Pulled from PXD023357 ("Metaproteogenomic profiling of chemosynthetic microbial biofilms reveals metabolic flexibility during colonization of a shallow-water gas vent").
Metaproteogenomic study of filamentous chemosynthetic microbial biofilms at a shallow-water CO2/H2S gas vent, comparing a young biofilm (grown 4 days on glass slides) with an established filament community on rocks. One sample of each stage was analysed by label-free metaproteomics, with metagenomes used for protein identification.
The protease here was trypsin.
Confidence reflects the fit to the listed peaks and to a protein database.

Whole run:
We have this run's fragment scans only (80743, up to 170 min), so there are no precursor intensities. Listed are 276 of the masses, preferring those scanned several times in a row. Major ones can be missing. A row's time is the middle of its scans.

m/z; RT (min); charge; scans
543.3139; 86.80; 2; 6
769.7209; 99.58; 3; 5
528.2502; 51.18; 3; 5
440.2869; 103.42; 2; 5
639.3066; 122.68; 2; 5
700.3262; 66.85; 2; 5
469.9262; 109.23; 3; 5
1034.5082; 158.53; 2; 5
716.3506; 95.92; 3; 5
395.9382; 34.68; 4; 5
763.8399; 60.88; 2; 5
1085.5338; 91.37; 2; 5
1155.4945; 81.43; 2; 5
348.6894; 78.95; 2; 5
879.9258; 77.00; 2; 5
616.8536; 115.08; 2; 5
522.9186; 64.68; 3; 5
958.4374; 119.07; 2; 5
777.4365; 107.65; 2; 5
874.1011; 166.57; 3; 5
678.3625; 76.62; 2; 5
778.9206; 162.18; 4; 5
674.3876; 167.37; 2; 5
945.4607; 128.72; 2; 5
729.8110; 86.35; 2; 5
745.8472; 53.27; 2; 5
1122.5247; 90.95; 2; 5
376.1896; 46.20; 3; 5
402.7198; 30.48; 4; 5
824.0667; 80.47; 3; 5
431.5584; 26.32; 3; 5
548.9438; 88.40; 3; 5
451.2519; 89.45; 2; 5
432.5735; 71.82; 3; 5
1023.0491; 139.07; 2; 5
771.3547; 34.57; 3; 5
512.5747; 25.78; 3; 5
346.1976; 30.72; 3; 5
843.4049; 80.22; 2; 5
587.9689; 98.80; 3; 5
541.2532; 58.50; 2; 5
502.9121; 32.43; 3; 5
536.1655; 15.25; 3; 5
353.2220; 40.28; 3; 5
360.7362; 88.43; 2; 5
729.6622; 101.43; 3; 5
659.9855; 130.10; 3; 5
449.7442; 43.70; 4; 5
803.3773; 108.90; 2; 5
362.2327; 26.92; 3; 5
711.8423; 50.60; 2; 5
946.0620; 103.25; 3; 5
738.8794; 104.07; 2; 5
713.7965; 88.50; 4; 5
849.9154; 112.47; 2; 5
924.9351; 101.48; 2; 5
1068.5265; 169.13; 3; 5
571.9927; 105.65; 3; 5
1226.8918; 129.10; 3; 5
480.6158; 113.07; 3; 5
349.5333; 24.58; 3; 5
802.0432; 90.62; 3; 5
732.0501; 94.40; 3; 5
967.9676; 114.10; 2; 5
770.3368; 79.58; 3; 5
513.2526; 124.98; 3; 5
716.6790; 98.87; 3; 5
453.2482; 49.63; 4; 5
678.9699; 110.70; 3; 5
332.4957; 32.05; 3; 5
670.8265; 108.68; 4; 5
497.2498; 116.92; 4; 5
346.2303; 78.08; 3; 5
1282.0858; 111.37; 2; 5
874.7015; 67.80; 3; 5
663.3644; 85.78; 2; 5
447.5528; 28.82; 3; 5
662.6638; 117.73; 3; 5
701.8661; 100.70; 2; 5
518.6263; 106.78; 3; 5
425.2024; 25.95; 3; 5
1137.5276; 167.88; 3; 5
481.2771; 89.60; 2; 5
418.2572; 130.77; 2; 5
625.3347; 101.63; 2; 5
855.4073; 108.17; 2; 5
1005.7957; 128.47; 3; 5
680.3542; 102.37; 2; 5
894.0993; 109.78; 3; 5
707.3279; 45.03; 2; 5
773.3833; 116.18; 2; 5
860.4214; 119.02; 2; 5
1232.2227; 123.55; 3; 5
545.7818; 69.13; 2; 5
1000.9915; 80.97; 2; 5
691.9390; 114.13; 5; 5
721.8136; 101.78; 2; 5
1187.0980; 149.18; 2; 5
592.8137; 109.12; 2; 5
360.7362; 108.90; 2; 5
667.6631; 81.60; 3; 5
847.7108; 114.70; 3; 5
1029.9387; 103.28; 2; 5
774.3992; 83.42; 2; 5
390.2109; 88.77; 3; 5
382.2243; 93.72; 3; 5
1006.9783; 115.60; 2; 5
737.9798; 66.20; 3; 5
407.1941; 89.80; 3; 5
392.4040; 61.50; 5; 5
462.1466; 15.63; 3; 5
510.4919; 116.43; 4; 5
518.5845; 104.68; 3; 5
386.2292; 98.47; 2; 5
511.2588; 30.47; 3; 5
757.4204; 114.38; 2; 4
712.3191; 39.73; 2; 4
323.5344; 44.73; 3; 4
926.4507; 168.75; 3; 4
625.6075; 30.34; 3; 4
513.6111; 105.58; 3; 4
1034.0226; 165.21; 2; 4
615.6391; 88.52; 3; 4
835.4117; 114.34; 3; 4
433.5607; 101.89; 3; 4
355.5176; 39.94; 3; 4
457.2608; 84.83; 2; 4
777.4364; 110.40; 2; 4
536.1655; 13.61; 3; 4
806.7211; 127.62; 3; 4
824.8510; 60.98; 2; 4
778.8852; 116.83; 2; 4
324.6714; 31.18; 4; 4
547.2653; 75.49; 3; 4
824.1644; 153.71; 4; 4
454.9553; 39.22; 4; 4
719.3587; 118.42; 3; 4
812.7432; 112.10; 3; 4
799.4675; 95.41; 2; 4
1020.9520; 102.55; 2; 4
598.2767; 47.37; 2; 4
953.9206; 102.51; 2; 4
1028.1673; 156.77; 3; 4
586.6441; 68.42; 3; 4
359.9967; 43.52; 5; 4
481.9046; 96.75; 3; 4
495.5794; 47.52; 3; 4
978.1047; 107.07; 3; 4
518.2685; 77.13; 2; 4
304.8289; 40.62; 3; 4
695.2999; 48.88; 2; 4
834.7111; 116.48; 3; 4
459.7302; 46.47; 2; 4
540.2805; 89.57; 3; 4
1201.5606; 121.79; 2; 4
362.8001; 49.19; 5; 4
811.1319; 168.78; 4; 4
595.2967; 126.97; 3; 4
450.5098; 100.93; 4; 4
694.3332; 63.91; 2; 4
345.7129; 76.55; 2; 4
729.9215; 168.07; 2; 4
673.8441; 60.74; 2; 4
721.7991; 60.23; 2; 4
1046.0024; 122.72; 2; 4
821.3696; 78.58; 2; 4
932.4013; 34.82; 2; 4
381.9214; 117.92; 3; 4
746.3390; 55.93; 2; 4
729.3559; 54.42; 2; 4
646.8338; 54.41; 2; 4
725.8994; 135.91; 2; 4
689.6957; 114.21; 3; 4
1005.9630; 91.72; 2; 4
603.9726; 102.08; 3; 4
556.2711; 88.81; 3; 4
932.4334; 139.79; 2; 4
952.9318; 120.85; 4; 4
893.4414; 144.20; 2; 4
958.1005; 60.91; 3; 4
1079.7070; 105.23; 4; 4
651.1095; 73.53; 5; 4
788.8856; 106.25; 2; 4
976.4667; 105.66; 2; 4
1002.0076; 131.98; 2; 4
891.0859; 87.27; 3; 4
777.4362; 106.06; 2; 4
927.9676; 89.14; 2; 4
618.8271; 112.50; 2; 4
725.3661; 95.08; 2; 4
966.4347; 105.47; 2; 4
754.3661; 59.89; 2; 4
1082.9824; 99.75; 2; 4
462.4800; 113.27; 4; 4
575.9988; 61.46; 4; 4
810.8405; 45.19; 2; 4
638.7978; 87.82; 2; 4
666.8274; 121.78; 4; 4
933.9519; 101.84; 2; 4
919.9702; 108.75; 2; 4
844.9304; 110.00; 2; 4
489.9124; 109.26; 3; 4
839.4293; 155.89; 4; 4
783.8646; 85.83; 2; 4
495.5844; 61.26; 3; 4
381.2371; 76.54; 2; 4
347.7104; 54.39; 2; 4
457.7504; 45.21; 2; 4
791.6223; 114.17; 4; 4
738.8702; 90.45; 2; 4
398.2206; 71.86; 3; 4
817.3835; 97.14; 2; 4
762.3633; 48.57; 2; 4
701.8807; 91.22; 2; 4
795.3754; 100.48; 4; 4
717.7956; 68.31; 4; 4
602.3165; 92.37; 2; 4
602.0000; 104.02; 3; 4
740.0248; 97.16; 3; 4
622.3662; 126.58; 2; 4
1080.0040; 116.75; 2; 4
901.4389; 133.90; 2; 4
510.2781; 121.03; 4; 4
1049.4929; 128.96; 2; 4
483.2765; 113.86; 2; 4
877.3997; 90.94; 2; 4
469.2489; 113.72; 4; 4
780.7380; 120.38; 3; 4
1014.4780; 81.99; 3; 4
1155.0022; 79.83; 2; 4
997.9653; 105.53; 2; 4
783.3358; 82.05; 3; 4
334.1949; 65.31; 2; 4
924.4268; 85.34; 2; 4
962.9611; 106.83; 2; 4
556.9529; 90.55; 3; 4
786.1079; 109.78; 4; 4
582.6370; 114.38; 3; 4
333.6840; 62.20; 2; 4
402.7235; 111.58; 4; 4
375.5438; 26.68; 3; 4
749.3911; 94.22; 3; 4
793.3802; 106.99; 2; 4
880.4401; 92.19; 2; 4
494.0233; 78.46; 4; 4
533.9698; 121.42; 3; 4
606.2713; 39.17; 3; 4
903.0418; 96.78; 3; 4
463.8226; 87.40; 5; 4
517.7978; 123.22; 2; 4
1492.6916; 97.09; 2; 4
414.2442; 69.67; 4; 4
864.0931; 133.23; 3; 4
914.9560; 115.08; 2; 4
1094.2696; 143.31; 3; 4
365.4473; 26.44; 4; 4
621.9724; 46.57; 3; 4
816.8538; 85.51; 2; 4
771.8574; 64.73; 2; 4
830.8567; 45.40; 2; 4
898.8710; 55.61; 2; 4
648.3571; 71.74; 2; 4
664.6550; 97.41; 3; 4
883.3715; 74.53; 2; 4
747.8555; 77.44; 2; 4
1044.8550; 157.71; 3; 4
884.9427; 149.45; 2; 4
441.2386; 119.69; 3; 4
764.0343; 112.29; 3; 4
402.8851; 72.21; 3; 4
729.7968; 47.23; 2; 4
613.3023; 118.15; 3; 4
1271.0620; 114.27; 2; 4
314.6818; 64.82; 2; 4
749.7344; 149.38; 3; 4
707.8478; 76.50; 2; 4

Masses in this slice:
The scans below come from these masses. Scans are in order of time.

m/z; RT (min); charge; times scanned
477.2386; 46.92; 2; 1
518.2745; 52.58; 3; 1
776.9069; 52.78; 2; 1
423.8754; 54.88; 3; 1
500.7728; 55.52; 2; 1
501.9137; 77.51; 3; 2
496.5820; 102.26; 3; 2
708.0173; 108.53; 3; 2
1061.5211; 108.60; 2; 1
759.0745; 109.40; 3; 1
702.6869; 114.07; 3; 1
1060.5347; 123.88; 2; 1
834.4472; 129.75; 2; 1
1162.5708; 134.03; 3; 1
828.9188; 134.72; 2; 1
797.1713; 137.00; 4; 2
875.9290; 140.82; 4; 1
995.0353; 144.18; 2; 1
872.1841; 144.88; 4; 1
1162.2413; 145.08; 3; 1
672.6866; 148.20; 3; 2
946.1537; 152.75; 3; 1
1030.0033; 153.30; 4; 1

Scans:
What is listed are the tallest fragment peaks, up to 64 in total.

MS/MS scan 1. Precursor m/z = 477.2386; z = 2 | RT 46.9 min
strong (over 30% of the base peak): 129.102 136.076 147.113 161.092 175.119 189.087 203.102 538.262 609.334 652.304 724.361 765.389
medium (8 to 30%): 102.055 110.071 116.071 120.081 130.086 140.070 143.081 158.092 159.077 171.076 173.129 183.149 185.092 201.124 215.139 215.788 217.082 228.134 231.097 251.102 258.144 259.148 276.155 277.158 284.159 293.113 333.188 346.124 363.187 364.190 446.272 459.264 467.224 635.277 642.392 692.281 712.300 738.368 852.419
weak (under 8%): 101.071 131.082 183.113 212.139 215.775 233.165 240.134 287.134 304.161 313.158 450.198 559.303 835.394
ID: TSLNAYER
ID confidence: firm
Identified fragments:
m/z 175.119: y1
m/z 304.161: y2
m/z 467.224: y3
m/z 538.262: y4
m/z 652.304: y5
m/z 765.389: y6
m/z 852.419: y7
m/z 189.087: b2
m/z 158.092: y1-NH3
m/z 287.134: y2-NH3
m/z 450.198: y3-NH3
m/z 635.277: y5-NH3
m/z 835.394: y7-NH3
m/z 171.076: b2-H2O
m/z 284.159: b3-H2O
m/z 161.092: a2
m/z 173.129: internal SL-CO
m/z 183.113: internal SL-H2O
m/z 201.124: internal SL
m/z 228.134: internal LN
m/z 293.113: internal YE
m/z 102.055: immonium E
m/z 136.076: immonium Y

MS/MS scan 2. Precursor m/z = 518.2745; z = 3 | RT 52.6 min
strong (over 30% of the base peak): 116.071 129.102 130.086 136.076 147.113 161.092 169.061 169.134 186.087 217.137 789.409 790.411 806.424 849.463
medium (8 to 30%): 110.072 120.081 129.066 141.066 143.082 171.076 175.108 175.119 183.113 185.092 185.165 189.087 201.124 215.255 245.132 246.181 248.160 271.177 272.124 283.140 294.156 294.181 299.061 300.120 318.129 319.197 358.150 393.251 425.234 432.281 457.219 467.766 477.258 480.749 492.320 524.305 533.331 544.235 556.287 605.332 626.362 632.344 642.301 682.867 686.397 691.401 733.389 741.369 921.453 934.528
ID: STTTDLKDSATIATK
ID confidence: firm
Identified fragments:
m/z 147.113: y1
m/z 248.160: y2
m/z 319.197: y3
m/z 432.281: y4
m/z 533.331: y5
m/z 691.401: y7
m/z 806.424: y8
m/z 934.528: y9
m/z 467.766: y9++
m/z 524.305: y10++
m/z 632.344: y12++
m/z 682.867: y13++
m/z 733.389: y14++
m/z 189.087: b2
m/z 129.102: y1-H2O
m/z 130.086: y1-NH3
m/z 116.071: y2-NH3++
m/z 171.076: b2-H2O
m/z 272.124: b3-H2O
m/z 161.092: a2
m/z 300.120: internal TTD-H2O
m/z 318.129: internal TTD
Further peaks fit a co-eluting peptide: GQYGHVVFK, charge 2, m/z 517.77; its peaks: b2 186.087, y2 294.181, y3 393.251, y4 492.320, b6 642.301, y6 686.397, b7 741.369, y7 849.463

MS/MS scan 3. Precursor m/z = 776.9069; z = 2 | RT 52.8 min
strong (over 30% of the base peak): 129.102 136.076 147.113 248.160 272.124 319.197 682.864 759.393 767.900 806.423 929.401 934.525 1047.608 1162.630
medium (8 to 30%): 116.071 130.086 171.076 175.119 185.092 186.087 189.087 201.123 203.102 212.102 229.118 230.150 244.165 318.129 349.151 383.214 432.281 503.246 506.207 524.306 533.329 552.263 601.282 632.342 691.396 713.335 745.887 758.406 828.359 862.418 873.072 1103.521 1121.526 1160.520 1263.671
The same neutral mass as scan 2, at another charge and at about the same time. The peaks in common include scan 2's y4, y5, y7, y8, y9, y10++, y12++ and y13++.
ID: STTTDLKDSATIATK
ID confidence: firm
Identified fragments:
m/z 147.113: y1
m/z 248.160: y2
m/z 319.197: y3
m/z 432.281: y4
m/z 533.329: y5
m/z 691.396: y7
m/z 806.423: y8
m/z 934.525: y9
m/z 1047.608: y10
m/z 524.306: y10++
m/z 1162.630: y11
m/z 1263.671: y12
m/z 632.342: y12++
m/z 682.864: y13++
m/z 189.087: b2
m/z 506.207: b5
m/z 862.418: b8
m/z 1121.526: b11
m/z 129.102: y1-H2O
m/z 130.086: y1-NH3
m/z 230.150: y2-H2O
m/z 171.076: b2-H2O
m/z 272.124: b3-H2O
m/z 601.282: b6-H2O
m/z 1103.521: b11-H2O
m/z 552.263: b11-H2O++
m/z 767.900: parent-H2O++
m/z 185.092: internal TT-H2O
m/z 201.123: internal DL-CO
m/z 203.102: internal TT
m/z 229.118: internal DL
m/z 318.129: internal TTD

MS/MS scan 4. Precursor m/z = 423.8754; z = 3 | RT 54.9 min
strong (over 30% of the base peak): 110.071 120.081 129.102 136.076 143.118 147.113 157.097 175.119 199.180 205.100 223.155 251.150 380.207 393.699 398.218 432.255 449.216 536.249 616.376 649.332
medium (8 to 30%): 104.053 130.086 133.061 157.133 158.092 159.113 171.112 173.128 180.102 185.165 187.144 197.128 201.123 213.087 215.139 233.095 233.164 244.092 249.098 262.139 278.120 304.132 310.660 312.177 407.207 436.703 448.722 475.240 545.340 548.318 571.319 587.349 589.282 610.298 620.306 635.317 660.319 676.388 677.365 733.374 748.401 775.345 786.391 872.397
ID: HLFPDANYHR
ID confidence: firm
Identified fragments:
m/z 175.119: y1
m/z 312.177: y2
m/z 475.240: y3
m/z 589.282: y4
m/z 660.319: y5
m/z 775.345: y6
m/z 872.397: y7
m/z 436.703: y7++
m/z 251.150: b2
m/z 398.218: b3
m/z 610.298: b5
m/z 158.092: y1-NH3
m/z 380.207: b3-H2O
m/z 223.155: a2
m/z 110.071: immonium H
m/z 120.081: immonium F
m/z 136.076: immonium Y

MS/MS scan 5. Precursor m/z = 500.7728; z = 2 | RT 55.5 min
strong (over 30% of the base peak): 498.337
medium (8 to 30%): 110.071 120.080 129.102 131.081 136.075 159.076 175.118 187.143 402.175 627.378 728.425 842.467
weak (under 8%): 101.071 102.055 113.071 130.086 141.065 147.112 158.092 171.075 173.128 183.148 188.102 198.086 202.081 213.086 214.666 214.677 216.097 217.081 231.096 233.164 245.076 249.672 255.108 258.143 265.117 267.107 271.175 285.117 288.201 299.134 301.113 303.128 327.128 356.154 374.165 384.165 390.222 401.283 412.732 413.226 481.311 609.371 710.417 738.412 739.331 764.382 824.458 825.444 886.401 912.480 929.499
ID: ASNTEPLLR
ID confidence: firm
Identified fragments:
m/z 175.118: y1
m/z 288.201: y2
m/z 401.283: y3
m/z 498.337: y4
m/z 249.672: y4++
m/z 627.378: y5
m/z 728.425: y6
m/z 842.467: y7
m/z 929.499: y8
m/z 159.076: b2
m/z 374.165: b4
m/z 158.092: y1-NH3
m/z 271.175: y2-NH3
m/z 481.311: y4-NH3
m/z 609.371: y5-H2O
m/z 710.417: y6-H2O
m/z 824.458: y7-H2O
m/z 825.444: y7-NH3
m/z 412.732: y7-H2O++
m/z 413.226: y7-NH3++
m/z 912.480: y8-NH3
m/z 141.065: b2-H2O
m/z 255.108: b3-H2O
m/z 356.154: b4-H2O
m/z 131.081: a2
m/z 188.102: internal NT-CO
m/z 198.086: internal NT-H2O
m/z 202.081: internal SN
m/z 213.086: internal TE-H2O
m/z 216.097: internal NT
m/z 231.096: internal TE
m/z 285.117: internal SNT-H2O
m/z 303.128: internal SNT
m/z 102.055: immonium E

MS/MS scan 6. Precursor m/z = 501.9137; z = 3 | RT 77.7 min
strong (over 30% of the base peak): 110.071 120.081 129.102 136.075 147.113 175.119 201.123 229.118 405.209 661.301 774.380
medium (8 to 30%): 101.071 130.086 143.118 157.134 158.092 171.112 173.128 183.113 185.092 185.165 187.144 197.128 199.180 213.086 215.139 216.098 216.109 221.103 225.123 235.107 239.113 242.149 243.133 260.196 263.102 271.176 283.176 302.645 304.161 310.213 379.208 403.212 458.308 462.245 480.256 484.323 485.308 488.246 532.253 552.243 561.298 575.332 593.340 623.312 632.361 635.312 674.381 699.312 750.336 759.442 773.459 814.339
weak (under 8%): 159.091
ID: LQHTLPDFM(ox)TER
ID confidence: firm
Identified fragments:
m/z 175.119: y1
m/z 304.161: y2
m/z 405.209: y3
m/z 552.243: y4
m/z 699.312: y5
m/z 814.339: y6
m/z 242.149: b2
m/z 379.208: b3
m/z 480.256: b4
m/z 593.340: b5
m/z 403.212: b7++
m/z 158.092: y1-NH3
m/z 488.246: y4-CH4SO
m/z 635.312: y5-CH4SO
m/z 750.336: y6-CH4SO
m/z 225.123: b2-NH3
m/z 462.245: b4-H2O
m/z 575.332: b5-H2O
m/z 101.071: immonium Q
m/z 110.071: immonium H
m/z 120.081: immonium F

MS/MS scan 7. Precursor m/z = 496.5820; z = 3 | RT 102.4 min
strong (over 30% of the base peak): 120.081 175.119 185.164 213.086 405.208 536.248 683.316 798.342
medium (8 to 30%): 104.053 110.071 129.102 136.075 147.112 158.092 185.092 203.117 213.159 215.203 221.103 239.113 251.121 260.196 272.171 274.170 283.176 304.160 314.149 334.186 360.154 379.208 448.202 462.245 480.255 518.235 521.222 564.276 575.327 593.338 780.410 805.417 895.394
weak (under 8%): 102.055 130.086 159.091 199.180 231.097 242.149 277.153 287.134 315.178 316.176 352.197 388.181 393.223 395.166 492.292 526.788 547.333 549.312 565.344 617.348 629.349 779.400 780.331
Compared with scan 6, the neutral mass is about 16.00 Da lighter. Shared peaks include scan 6's b2, b3, b4, b5, y1, y2 and y3. Moved by the same mass: scan 6's y4 to 536.248, y5 to 683.316, y6 to 798.342.
ID: LQHTLPDFMTER
ID confidence: firm
Identified fragments:
m/z 175.119: y1
m/z 304.160: y2
m/z 405.208: y3
m/z 536.248: y4
m/z 683.316: y5
m/z 798.342: y6
m/z 895.394: y7
m/z 448.202: y7++
m/z 242.149: b2
m/z 379.208: b3
m/z 480.255: b4
m/z 593.338: b5
m/z 805.417: b7
m/z 158.092: y1-NH3
m/z 287.134: y2-NH3
m/z 388.181: y3-NH3
m/z 518.235: y4-H2O
m/z 780.331: y6-H2O
m/z 462.245: b4-H2O
m/z 575.327: b5-H2O
m/z 565.344: a5
m/z 185.092: internal PD-CO
m/z 213.086: internal PD
m/z 221.103: internal HT-H2O
m/z 231.097: internal TE
m/z 239.113: internal HT
m/z 334.186: internal HTL-H2O
m/z 352.197: internal HTL
m/z 360.154: internal PDF
m/z 102.055: immonium E
m/z 104.053: immonium M
m/z 110.071: immonium H
m/z 120.081: immonium F

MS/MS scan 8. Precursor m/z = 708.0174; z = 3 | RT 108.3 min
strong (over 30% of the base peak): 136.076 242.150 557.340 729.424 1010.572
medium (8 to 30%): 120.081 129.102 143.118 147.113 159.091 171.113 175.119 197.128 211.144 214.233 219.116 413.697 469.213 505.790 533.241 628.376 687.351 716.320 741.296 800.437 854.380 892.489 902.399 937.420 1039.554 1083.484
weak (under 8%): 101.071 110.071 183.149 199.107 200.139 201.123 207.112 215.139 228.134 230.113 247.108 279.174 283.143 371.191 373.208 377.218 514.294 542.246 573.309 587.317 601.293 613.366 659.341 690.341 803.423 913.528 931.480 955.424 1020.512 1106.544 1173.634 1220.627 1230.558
ID: M(ox)VQDHNITQFYTAPTAIR
ID confidence: firm
Identified fragments:
m/z 175.119: y1
m/z 557.340: y5
m/z 279.174: y5++
m/z 628.376: y6
m/z 729.424: y7
m/z 892.489: y8
m/z 1039.554: y9
m/z 247.108: b2
m/z 741.296: b6
m/z 854.380: b7
m/z 955.424: b8
m/z 1083.484: b9
m/z 542.246: b9++
m/z 1230.558: b10
m/z 937.420: b8-H2O
m/z 469.213: b8-H2O++
m/z 533.241: b9-H2O++
m/z 219.116: a2
m/z 371.191: internal TAPT
m/z 101.071: immonium Q
m/z 110.071: immonium H
m/z 120.081: immonium F
m/z 136.076: immonium Y

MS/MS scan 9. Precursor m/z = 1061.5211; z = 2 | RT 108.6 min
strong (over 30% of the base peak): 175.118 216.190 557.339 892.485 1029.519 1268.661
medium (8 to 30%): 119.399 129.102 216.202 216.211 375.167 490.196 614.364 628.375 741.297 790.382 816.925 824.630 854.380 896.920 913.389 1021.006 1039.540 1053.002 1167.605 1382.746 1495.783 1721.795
The same neutral mass as scan 8, in a different charge state and at about the same time. Recurring here: that scan's b6, b7, y1, y5, y6 and y8.
ID: M(ox)VQDHNITQFYTAPTAIR
ID confidence: firm
Identified fragments:
m/z 175.118: y1
m/z 557.339: y5
m/z 628.375: y6
m/z 892.485: y8
m/z 1167.605: y10
m/z 1268.661: y11
m/z 1495.783: y13
m/z 816.925: y14++
m/z 375.167: b3
m/z 490.196: b4
m/z 741.297: b6
m/z 854.380: b7
m/z 790.382: b7-CH4SO
m/z 1029.519: parent-CH4SO++
m/z 1053.002: parent-NH3++

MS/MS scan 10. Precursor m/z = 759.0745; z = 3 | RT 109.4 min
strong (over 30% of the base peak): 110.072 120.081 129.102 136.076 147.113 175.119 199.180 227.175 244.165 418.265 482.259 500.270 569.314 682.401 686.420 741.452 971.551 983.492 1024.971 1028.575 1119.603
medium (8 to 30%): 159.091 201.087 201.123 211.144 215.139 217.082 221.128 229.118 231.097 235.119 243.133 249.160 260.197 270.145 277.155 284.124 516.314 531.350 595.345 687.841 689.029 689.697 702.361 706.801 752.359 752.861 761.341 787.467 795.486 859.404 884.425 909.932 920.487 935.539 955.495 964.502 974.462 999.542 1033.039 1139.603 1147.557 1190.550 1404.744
ID: none found

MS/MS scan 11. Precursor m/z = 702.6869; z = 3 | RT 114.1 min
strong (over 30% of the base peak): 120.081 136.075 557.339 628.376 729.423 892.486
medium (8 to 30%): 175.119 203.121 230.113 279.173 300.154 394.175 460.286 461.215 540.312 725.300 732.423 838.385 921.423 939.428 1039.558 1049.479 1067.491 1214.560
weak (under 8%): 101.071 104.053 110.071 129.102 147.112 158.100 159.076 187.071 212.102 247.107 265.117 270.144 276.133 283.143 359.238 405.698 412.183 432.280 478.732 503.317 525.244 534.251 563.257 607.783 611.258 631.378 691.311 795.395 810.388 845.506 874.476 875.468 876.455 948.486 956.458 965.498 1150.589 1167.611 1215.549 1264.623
Against scan 9, this peptide measures about 15.99 Da lighter. Recurring here: scan 9's y1, y5, y6, y8 and y10. Moved by the same mass: scan 9's b6 to 725.300, b7 to 838.385.
ID: MVQDHNITQFYTAPTAIR
ID confidence: firm
Identified fragments:
m/z 175.119: y1
m/z 359.238: y3
m/z 460.286: y4
m/z 557.339: y5
m/z 279.173: y5++
m/z 628.376: y6
m/z 729.423: y7
m/z 892.486: y8
m/z 1039.558: y9
m/z 1167.611: y10
m/z 611.258: b5
m/z 725.300: b6
m/z 838.385: b7
m/z 939.428: b8
m/z 1067.491: b9
m/z 534.251: b9++
m/z 1214.560: b10
m/z 607.783: b10++
m/z 540.312: y5-NH3
m/z 874.476: y8-H2O
m/z 1150.589: y10-NH3
m/z 921.423: b8-H2O
m/z 461.215: b8-H2O++
m/z 1049.479: b9-H2O
m/z 525.244: b9-H2O++
m/z 203.121: a2
m/z 810.388: a7
m/z 212.102: internal TQ-H2O
m/z 230.113: internal TQ
m/z 247.107: internal YT-H2O
m/z 265.117: internal YT
m/z 270.144: internal TAP
m/z 276.133: internal QF
m/z 394.175: internal FYT-H2O
m/z 412.183: internal FYT
m/z 101.071: immonium Q
m/z 104.053: immonium M
m/z 110.071: immonium H
m/z 120.081: immonium F
m/z 136.075: immonium Y

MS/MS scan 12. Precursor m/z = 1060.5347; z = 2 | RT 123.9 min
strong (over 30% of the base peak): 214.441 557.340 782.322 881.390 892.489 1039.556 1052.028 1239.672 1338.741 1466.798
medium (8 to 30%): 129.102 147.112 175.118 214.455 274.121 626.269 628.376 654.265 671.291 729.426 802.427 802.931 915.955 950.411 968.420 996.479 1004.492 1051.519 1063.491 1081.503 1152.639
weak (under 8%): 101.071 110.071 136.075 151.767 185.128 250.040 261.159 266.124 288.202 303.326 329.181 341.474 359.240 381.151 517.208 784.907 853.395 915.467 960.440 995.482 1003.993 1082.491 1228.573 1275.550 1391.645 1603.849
ID: none found

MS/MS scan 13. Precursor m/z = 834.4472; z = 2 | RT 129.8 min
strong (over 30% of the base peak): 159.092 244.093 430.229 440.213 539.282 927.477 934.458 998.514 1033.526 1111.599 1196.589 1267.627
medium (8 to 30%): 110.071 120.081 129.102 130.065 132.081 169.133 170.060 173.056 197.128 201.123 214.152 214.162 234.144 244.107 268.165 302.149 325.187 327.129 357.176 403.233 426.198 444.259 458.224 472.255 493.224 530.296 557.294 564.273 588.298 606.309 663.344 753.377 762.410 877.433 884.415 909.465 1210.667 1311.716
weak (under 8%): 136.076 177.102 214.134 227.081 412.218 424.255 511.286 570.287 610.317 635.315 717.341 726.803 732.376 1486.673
ID: DGALTVIAPLEGTPADK
ID confidence: good
Runners-up: DGALTVIAPIEGTPADK (speculative)
Mass alone cannot separate the I and L versions.
Identified fragments (best match):
m/z 430.229: y4
m/z 588.298: y6
m/z 717.341: y7
m/z 927.477: y9
m/z 998.514: y10
m/z 1111.599: y11
m/z 1210.667: y12
m/z 1311.716: y13
m/z 173.056: b2
m/z 244.093: b3
m/z 357.176: b4
m/z 458.224: b5
m/z 557.294: b6
m/z 129.102: y1-H2O
m/z 412.218: y4-H2O
m/z 570.287: y6-H2O
m/z 909.465: y9-H2O
m/z 440.213: b5-H2O
m/z 539.282: b6-H2O
m/z 201.123: internal TV

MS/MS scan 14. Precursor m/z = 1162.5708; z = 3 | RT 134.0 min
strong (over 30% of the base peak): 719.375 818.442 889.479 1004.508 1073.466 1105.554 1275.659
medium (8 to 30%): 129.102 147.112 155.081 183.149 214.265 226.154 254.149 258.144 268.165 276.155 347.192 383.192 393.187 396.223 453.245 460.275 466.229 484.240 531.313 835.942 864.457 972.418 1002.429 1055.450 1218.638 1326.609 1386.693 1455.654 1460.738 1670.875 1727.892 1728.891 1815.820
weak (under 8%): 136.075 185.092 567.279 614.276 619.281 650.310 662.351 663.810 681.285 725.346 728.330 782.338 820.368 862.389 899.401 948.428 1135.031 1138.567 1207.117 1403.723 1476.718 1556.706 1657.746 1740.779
ID: TPGHPEYGYAPGVETTTGPLGQGITN(deam)AVGMAIAEK
ID confidence: firm
Identified fragments:
m/z 147.112: y1
m/z 276.155: y2
m/z 347.192: y3
m/z 460.275: y4
m/z 531.313: y5
m/z 662.351: y6
m/z 719.375: y7
m/z 818.442: y8
m/z 889.479: y9
m/z 1004.508: y10
m/z 1105.554: y11
m/z 1218.638: y12
m/z 1275.659: y13
m/z 1403.723: y14
m/z 1460.738: y15
m/z 1670.875: y17
m/z 835.942: y17++
m/z 1727.892: y18
m/z 864.457: y18++
m/z 1207.117: y25++
m/z 393.187: b4
m/z 619.281: b6
m/z 782.338: b7
m/z 1002.429: b9
m/z 1073.466: b10
m/z 614.276: b12++
m/z 1326.609: b13
m/z 663.810: b13++
m/z 1455.654: b14
m/z 728.330: b14++
m/z 1556.706: b15
m/z 1657.746: b16
m/z 1815.820: b18
m/z 129.102: y1-H2O
m/z 258.144: y2-H2O
m/z 1386.693: y14-NH3
m/z 1055.450: b10-H2O
m/z 820.368: b16-H2O++
m/z 1740.779: b17-H2O
m/z 899.401: b18-H2O++
m/z 155.081: internal PG
m/z 254.149: internal PGV
m/z 268.165: internal GPL
m/z 383.192: internal PGVE
m/z 396.223: internal PLGQ
m/z 453.245: internal PLGQG
m/z 484.240: internal PGVET
m/z 681.285: internal PEYGYA
m/z 136.075: immonium Y
m/z 1728.891: y18 iso1

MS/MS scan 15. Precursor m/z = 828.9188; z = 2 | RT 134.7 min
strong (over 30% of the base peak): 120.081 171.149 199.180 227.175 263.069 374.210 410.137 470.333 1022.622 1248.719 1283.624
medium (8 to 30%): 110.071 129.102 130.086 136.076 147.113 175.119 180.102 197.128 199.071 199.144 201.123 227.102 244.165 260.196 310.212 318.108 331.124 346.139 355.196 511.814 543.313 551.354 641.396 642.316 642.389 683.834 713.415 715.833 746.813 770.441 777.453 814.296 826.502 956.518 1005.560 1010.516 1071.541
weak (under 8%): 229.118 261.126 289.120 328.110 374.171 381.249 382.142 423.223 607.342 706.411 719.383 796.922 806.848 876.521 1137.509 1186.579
ID: ILM(ox)PDDWEGNPLLK
ID confidence: firm
Identified fragments:
m/z 147.113: y1
m/z 260.196: y2
m/z 470.333: y4
m/z 641.396: y6
m/z 770.441: y7
m/z 956.518: y8
m/z 1071.541: y9
m/z 1186.579: y10
m/z 1283.624: y11
m/z 642.316: y11++
m/z 715.833: y12++
m/z 227.175: b2
m/z 374.210: b3
m/z 129.102: y1-H2O
m/z 130.086: y1-NH3
m/z 683.834: y12-CH4SO++
m/z 310.212: b3-CH4SO
m/z 199.180: a2
m/z 796.922: parent-CH4SO++

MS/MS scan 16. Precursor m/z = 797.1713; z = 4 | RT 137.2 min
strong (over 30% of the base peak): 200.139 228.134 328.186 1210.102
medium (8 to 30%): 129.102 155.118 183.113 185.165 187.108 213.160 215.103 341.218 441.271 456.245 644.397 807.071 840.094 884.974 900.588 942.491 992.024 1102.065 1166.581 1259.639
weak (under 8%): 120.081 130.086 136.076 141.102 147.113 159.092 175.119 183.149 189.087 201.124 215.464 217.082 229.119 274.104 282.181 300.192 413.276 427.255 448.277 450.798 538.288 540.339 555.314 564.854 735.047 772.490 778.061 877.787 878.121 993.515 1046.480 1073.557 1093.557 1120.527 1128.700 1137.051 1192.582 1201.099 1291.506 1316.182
ID: unidentified

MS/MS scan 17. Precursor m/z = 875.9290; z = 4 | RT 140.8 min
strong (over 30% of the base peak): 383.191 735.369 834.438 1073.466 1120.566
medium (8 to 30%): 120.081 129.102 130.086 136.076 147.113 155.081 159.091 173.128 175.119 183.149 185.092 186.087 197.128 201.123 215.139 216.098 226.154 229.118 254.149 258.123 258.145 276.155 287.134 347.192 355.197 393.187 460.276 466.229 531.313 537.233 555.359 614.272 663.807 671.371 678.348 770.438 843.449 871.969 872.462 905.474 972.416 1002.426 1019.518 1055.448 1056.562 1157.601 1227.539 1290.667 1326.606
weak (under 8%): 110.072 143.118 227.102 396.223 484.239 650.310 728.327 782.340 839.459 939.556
Relative to scan 14, the neutral mass is about 15.00 Da heavier. Shared peaks include scan 14's b13, b13++, b14++, y1, y2, y3, y4 and y5. Moved by the same mass, divided by the ion's charge: that scan's y10 to 1019.518, y11 to 1120.566, y13 to 1290.667, y17++ to 843.449.
ID: TPGHPEYGYAPGVETTTGPLGQGITNAVGM(ox)AIAEK
ID confidence: firm
Identified fragments:
m/z 147.113: y1
m/z 276.155: y2
m/z 347.192: y3
m/z 460.276: y4
m/z 531.313: y5
m/z 678.348: y6
m/z 735.369: y7
m/z 834.438: y8
m/z 905.474: y9
m/z 1019.518: y10
m/z 1120.566: y11
m/z 1290.667: y13
m/z 843.449: y17++
m/z 393.187: b4
m/z 782.340: b7
m/z 1002.426: b9
m/z 1073.466: b10
m/z 537.233: b10++
m/z 1227.539: b12
m/z 614.272: b12++
m/z 1326.606: b13
m/z 663.807: b13++
m/z 728.327: b14++
m/z 129.102: y1-H2O
m/z 130.086: y1-NH3
m/z 258.145: y2-H2O
m/z 671.371: y7-CH4SO
m/z 770.438: y8-CH4SO
m/z 1056.562: y11-CH4SO
m/z 1055.448: b10-H2O
m/z 155.081: internal PG
m/z 186.087: internal GQ
m/z 197.128: internal IT-H2O
m/z 201.123: internal VE-CO
m/z 215.139: internal IT
m/z 216.098: internal TN
m/z 227.102: internal PE
m/z 229.118: internal VE
m/z 254.149: internal PGV
m/z 287.134: internal TNA
m/z 383.191: internal PGVE
m/z 396.223: internal PLGQ
m/z 484.239: internal PGVET
m/z 110.072: immonium H
m/z 136.076: immonium Y

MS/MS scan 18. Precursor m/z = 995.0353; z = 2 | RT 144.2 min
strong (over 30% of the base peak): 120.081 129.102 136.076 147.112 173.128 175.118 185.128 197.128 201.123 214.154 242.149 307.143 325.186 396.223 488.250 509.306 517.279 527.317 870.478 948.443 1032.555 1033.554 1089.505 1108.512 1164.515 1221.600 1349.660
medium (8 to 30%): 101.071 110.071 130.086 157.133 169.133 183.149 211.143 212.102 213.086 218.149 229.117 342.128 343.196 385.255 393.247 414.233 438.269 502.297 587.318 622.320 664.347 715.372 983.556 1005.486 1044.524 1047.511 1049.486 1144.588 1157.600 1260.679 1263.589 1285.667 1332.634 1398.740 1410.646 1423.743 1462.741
ID: IAIGTAIQLDEELTM(ox)QVK
ID confidence: good
Identified fragments:
m/z 147.112: y1
m/z 622.320: y5
m/z 1108.512: y9
m/z 1221.600: y10
m/z 1349.660: y11
m/z 1462.741: y12
m/z 185.128: b2
m/z 527.317: b6
m/z 129.102: y1-H2O
m/z 130.086: y1-NH3
m/z 1044.524: y9-CH4SO
m/z 1157.600: y10-CH4SO
m/z 1285.667: y11-CH4SO
m/z 1332.634: y11-NH3
m/z 1398.740: y12-CH4SO
m/z 438.269: b5-H2O
m/z 509.306: b6-H2O
m/z 157.133: a2
m/z 242.149: internal AIG
m/z 343.196: internal AIGT
m/z 414.233: internal TAIQ
m/z 101.071: immonium Q

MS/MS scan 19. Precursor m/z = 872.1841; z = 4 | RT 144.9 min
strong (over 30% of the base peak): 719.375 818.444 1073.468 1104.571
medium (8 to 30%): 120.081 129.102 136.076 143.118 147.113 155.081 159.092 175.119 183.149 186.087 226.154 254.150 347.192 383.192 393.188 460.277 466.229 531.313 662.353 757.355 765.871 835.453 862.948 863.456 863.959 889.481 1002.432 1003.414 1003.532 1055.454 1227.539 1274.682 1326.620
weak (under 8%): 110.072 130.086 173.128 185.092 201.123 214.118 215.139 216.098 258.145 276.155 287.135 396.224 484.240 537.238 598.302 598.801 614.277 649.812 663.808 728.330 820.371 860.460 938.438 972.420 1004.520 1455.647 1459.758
ID: TPGHPEYGYAPGVETTTGPLGQGITNAVGMAIAEK picked at isotope +1
ID confidence: firm
Identified fragments:
m/z 147.113: y1
m/z 276.155: y2
m/z 347.192: y3
m/z 460.277: y4
m/z 531.313: y5
m/z 662.353: y6
m/z 719.375: y7
m/z 818.444: y8
m/z 889.481: y9
m/z 1003.532: y10
m/z 1104.571: y11
m/z 1274.682: y13
m/z 1459.758: y15
m/z 835.453: y17++
m/z 863.959: y18++
m/z 393.188: b4
m/z 1002.432: b9
m/z 1073.468: b10
m/z 537.238: b10++
m/z 1227.539: b12
m/z 614.277: b12++
m/z 1326.620: b13
m/z 663.808: b13++
m/z 1455.647: b14
m/z 728.330: b14++
m/z 129.102: y1-H2O
m/z 130.086: y1-NH3
m/z 258.145: y2-H2O
m/z 1055.454: b10-H2O
m/z 820.371: b16-H2O++
m/z 155.081: internal PG
m/z 186.087: internal GQ
m/z 215.139: internal IT
m/z 216.098: internal TN
m/z 254.150: internal PGV
m/z 287.135: internal TNA
m/z 383.192: internal PGVE
m/z 396.224: internal PLGQ
m/z 484.240: internal PGVET
m/z 110.072: immonium H
m/z 136.076: immonium Y

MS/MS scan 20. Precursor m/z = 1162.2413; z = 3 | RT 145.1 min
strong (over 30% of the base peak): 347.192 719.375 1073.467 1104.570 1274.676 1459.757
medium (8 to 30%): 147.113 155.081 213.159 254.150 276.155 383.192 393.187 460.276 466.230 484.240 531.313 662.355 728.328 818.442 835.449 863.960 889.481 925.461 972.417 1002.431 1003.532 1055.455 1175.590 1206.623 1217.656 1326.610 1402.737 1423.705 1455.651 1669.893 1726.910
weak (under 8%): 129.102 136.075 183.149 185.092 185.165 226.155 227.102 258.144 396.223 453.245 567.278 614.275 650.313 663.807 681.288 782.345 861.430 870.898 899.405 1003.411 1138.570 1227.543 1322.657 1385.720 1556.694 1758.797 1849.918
Against scan 14, the neutral mass is about 0.99 Da lighter. Shared peaks include scan 14's y2, y3, y4, y5, y6, y7, y8 and y9. Moved by the same mass: that scan's y10 to 1003.532, y11 to 1104.570, y12 to 1217.656, y13 to 1274.676, y14 to 1402.737.
ID: TPGHPEYGYAPGVETTTGPLGQGITNAVGMAIAEK
ID confidence: firm
Identified fragments:
m/z 147.113: y1
m/z 276.155: y2
m/z 347.192: y3
m/z 460.276: y4
m/z 531.313: y5
m/z 662.355: y6
m/z 719.375: y7
m/z 818.442: y8
m/z 889.481: y9
m/z 1003.532: y10
m/z 1104.570: y11
m/z 1217.656: y12
m/z 1274.676: y13
m/z 1402.737: y14
m/z 1459.757: y15
m/z 1669.893: y17
m/z 835.449: y17++
m/z 1726.910: y18
m/z 863.960: y18++
m/z 1206.623: y25++
m/z 393.187: b4
m/z 782.345: b7
m/z 1002.431: b9
m/z 1073.467: b10
m/z 1227.543: b12
m/z 614.275: b12++
m/z 1326.610: b13
m/z 663.807: b13++
m/z 1455.651: b14
m/z 728.328: b14++
m/z 1556.694: b15
m/z 1758.797: b17
m/z 129.102: y1-H2O
m/z 258.144: y2-H2O
m/z 1055.455: b10-H2O
m/z 870.898: b17-H2O++
m/z 899.405: b18-H2O++
m/z 155.081: internal PG
m/z 227.102: internal PE
m/z 254.150: internal PGV
m/z 383.192: internal PGVE
m/z 396.223: internal PLGQ
m/z 453.245: internal PLGQG
m/z 484.240: internal PGVET
m/z 681.288: internal PEYGYA
m/z 136.075: immonium Y

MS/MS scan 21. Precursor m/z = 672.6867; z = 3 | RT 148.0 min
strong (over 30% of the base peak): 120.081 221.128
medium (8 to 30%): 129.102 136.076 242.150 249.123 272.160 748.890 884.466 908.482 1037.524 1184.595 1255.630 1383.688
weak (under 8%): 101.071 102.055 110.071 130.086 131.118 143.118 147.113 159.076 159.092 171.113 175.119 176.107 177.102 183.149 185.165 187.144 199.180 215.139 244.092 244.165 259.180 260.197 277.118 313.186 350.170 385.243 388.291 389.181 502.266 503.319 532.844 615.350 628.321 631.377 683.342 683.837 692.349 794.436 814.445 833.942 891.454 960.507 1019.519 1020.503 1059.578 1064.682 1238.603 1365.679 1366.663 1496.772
ID: TFTGIIQAFENYQDKLK
ID confidence: firm
Identified fragments:
m/z 147.113: y1
m/z 260.197: y2
m/z 388.291: y3
m/z 503.319: y4
m/z 631.377: y5
m/z 794.436: y6
m/z 908.482: y7
m/z 1037.524: y8
m/z 1184.595: y9
m/z 1255.630: y10
m/z 628.321: y10++
m/z 1383.688: y11
m/z 692.349: y11++
m/z 1496.772: y12
m/z 748.890: y12++
m/z 833.942: y14++
m/z 884.466: y15++
m/z 249.123: b2
m/z 350.170: b3
m/z 129.102: y1-H2O
m/z 130.086: y1-NH3
m/z 891.454: y7-NH3
m/z 1019.519: y8-H2O
m/z 1020.503: y8-NH3
m/z 1238.603: y10-NH3
m/z 1365.679: y11-H2O
m/z 1366.663: y11-NH3
m/z 683.342: y11-H2O++
m/z 683.837: y11-NH3++
m/z 389.181: b4-H2O
m/z 502.266: b5-H2O
m/z 615.350: b6-H2O
m/z 814.445: b8-H2O
m/z 221.128: a2
m/z 143.118: internal GI-CO
m/z 159.076: internal TG
m/z 171.113: internal GI
m/z 242.150: internal IQ
m/z 244.092: internal EN
m/z 272.160: internal TGI
m/z 277.118: internal FE
m/z 313.186: internal IQA
m/z 385.243: internal TGII
m/z 101.071: immonium Q
m/z 102.055: immonium E
m/z 120.081: immonium F
m/z 136.076: immonium Y

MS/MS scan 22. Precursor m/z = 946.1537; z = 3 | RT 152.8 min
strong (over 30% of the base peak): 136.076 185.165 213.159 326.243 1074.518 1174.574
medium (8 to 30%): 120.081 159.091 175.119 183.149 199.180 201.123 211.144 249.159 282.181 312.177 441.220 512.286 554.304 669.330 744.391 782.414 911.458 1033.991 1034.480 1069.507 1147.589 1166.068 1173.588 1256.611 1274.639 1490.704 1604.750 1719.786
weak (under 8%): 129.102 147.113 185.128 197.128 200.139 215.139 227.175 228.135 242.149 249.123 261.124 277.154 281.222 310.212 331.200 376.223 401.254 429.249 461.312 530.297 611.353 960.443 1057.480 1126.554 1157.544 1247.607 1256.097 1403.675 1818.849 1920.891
ID: VLIYPLAFTVDNSETVYELDIEHR
ID confidence: firm
Identified fragments:
m/z 175.119: y1
m/z 312.177: y2
m/z 441.220: y3
m/z 554.304: y4
m/z 669.330: y5
m/z 782.414: y6
m/z 911.458: y7
m/z 1074.518: y8
m/z 1173.588: y9
m/z 1274.639: y10
m/z 1403.675: y11
m/z 1490.704: y12
m/z 1604.750: y13
m/z 1719.786: y14
m/z 1818.849: y15
m/z 960.443: y16++
m/z 1033.991: y17++
m/z 1069.507: y18++
m/z 1174.574: y20++
m/z 1256.097: y21++
m/z 213.159: b2
m/z 326.243: b3
m/z 1166.068: y20-NH3++
m/z 185.165: a2
m/z 183.149: internal PL-CO
m/z 185.128: internal LA
m/z 199.180: internal LI-CO
m/z 201.123: internal TV
m/z 211.144: internal PL
m/z 227.175: internal LI
m/z 249.123: internal FT
m/z 249.159: internal IY-CO
m/z 261.124: internal YP
m/z 277.154: internal IY
m/z 282.181: internal PLA
m/z 429.249: internal PLAF
m/z 530.297: internal PLAFT
m/z 120.081: immonium F
m/z 136.076: immonium Y

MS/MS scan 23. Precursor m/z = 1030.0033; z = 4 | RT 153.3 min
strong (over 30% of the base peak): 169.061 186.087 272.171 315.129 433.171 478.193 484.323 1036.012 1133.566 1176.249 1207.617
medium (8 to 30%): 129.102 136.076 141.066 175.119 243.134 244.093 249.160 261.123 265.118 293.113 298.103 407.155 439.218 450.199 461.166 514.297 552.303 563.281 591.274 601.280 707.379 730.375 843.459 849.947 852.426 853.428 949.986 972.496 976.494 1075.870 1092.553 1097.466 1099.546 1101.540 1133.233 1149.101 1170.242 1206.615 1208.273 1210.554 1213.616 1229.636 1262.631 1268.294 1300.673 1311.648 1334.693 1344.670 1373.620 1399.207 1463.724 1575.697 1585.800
ID: ANEYIETADAIEENKELLGDAELGDLAKEELSELEPR
ID confidence: firm
Identified fragments:
m/z 175.119: y1
m/z 272.171: y2
m/z 514.297: y4
m/z 730.375: y6
m/z 843.459: y7
m/z 972.496: y8
m/z 1101.540: y9
m/z 1229.636: y10
m/z 1300.673: y11
m/z 707.379: y12++
m/z 1585.800: y14
m/z 849.947: y15++
m/z 949.986: y17++
m/z 1036.012: y19++
m/z 1092.553: y20++
m/z 1149.101: y21++
m/z 1213.616: y22++
m/z 1334.693: y24++
m/z 1399.207: y25++
m/z 1463.724: y26++
m/z 1075.870: y29+++
m/z 1099.546: y30+++
m/z 1133.233: y31+++
m/z 1176.249: y32+++
m/z 1268.294: y34+++
m/z 186.087: b2
m/z 315.129: b3
m/z 478.193: b4
m/z 591.274: b5
m/z 169.061: b2-NH3
m/z 298.103: b3-NH3
m/z 461.166: b4-NH3
m/z 450.199: a4
m/z 563.281: a5
m/z 243.134: internal IE
m/z 244.093: internal NE
m/z 265.118: internal EY-CO
m/z 293.113: internal EY
m/z 407.155: internal NEY
m/z 136.076: immonium Y
m/z 1133.566: y31+++ iso1

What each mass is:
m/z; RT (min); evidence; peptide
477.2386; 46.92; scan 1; TSLNAYER
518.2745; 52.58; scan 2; STTTDLKDSATIATK
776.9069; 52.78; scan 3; STTTDLKDSATIATK
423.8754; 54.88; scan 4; HLFPDANYHR
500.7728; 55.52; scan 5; ASNTEPLLR
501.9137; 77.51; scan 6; LQHTLPDFM(ox)TER
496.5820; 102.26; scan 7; LQHTLPDFMTER
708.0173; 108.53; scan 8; M(ox)VQDHNITQFYTAPTAIR
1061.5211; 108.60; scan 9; M(ox)VQDHNITQFYTAPTAIR
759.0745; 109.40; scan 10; no label
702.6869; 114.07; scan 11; MVQDHNITQFYTAPTAIR
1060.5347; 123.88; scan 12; no label
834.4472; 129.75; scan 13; DGALTVIAPLEGTPADK
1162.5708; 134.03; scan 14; TPGHPEYGYAPGVETTTGPLGQGITN(deam)AVGMAIAEK
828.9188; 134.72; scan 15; ILM(ox)PDDWEGNPLLK
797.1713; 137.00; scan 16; no label
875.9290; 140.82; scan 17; TPGHPEYGYAPGVETTTGPLGQGITNAVGM(ox)AIAEK
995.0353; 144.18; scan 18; IAIGTAIQLDEELTM(ox)QVK
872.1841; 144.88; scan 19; TPGHPEYGYAPGVETTTGPLGQGITNAVGMAIAEK picked at isotope +1
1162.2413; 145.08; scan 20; TPGHPEYGYAPGVETTTGPLGQGITNAVGMAIAEK
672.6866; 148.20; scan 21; TFTGIIQAFENYQDKLK
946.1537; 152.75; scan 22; VLIYPLAFTVDNSETVYELDIEHR
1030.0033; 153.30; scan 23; ANEYIETADAIEENKELLGDAELGDLAKEELSELEPR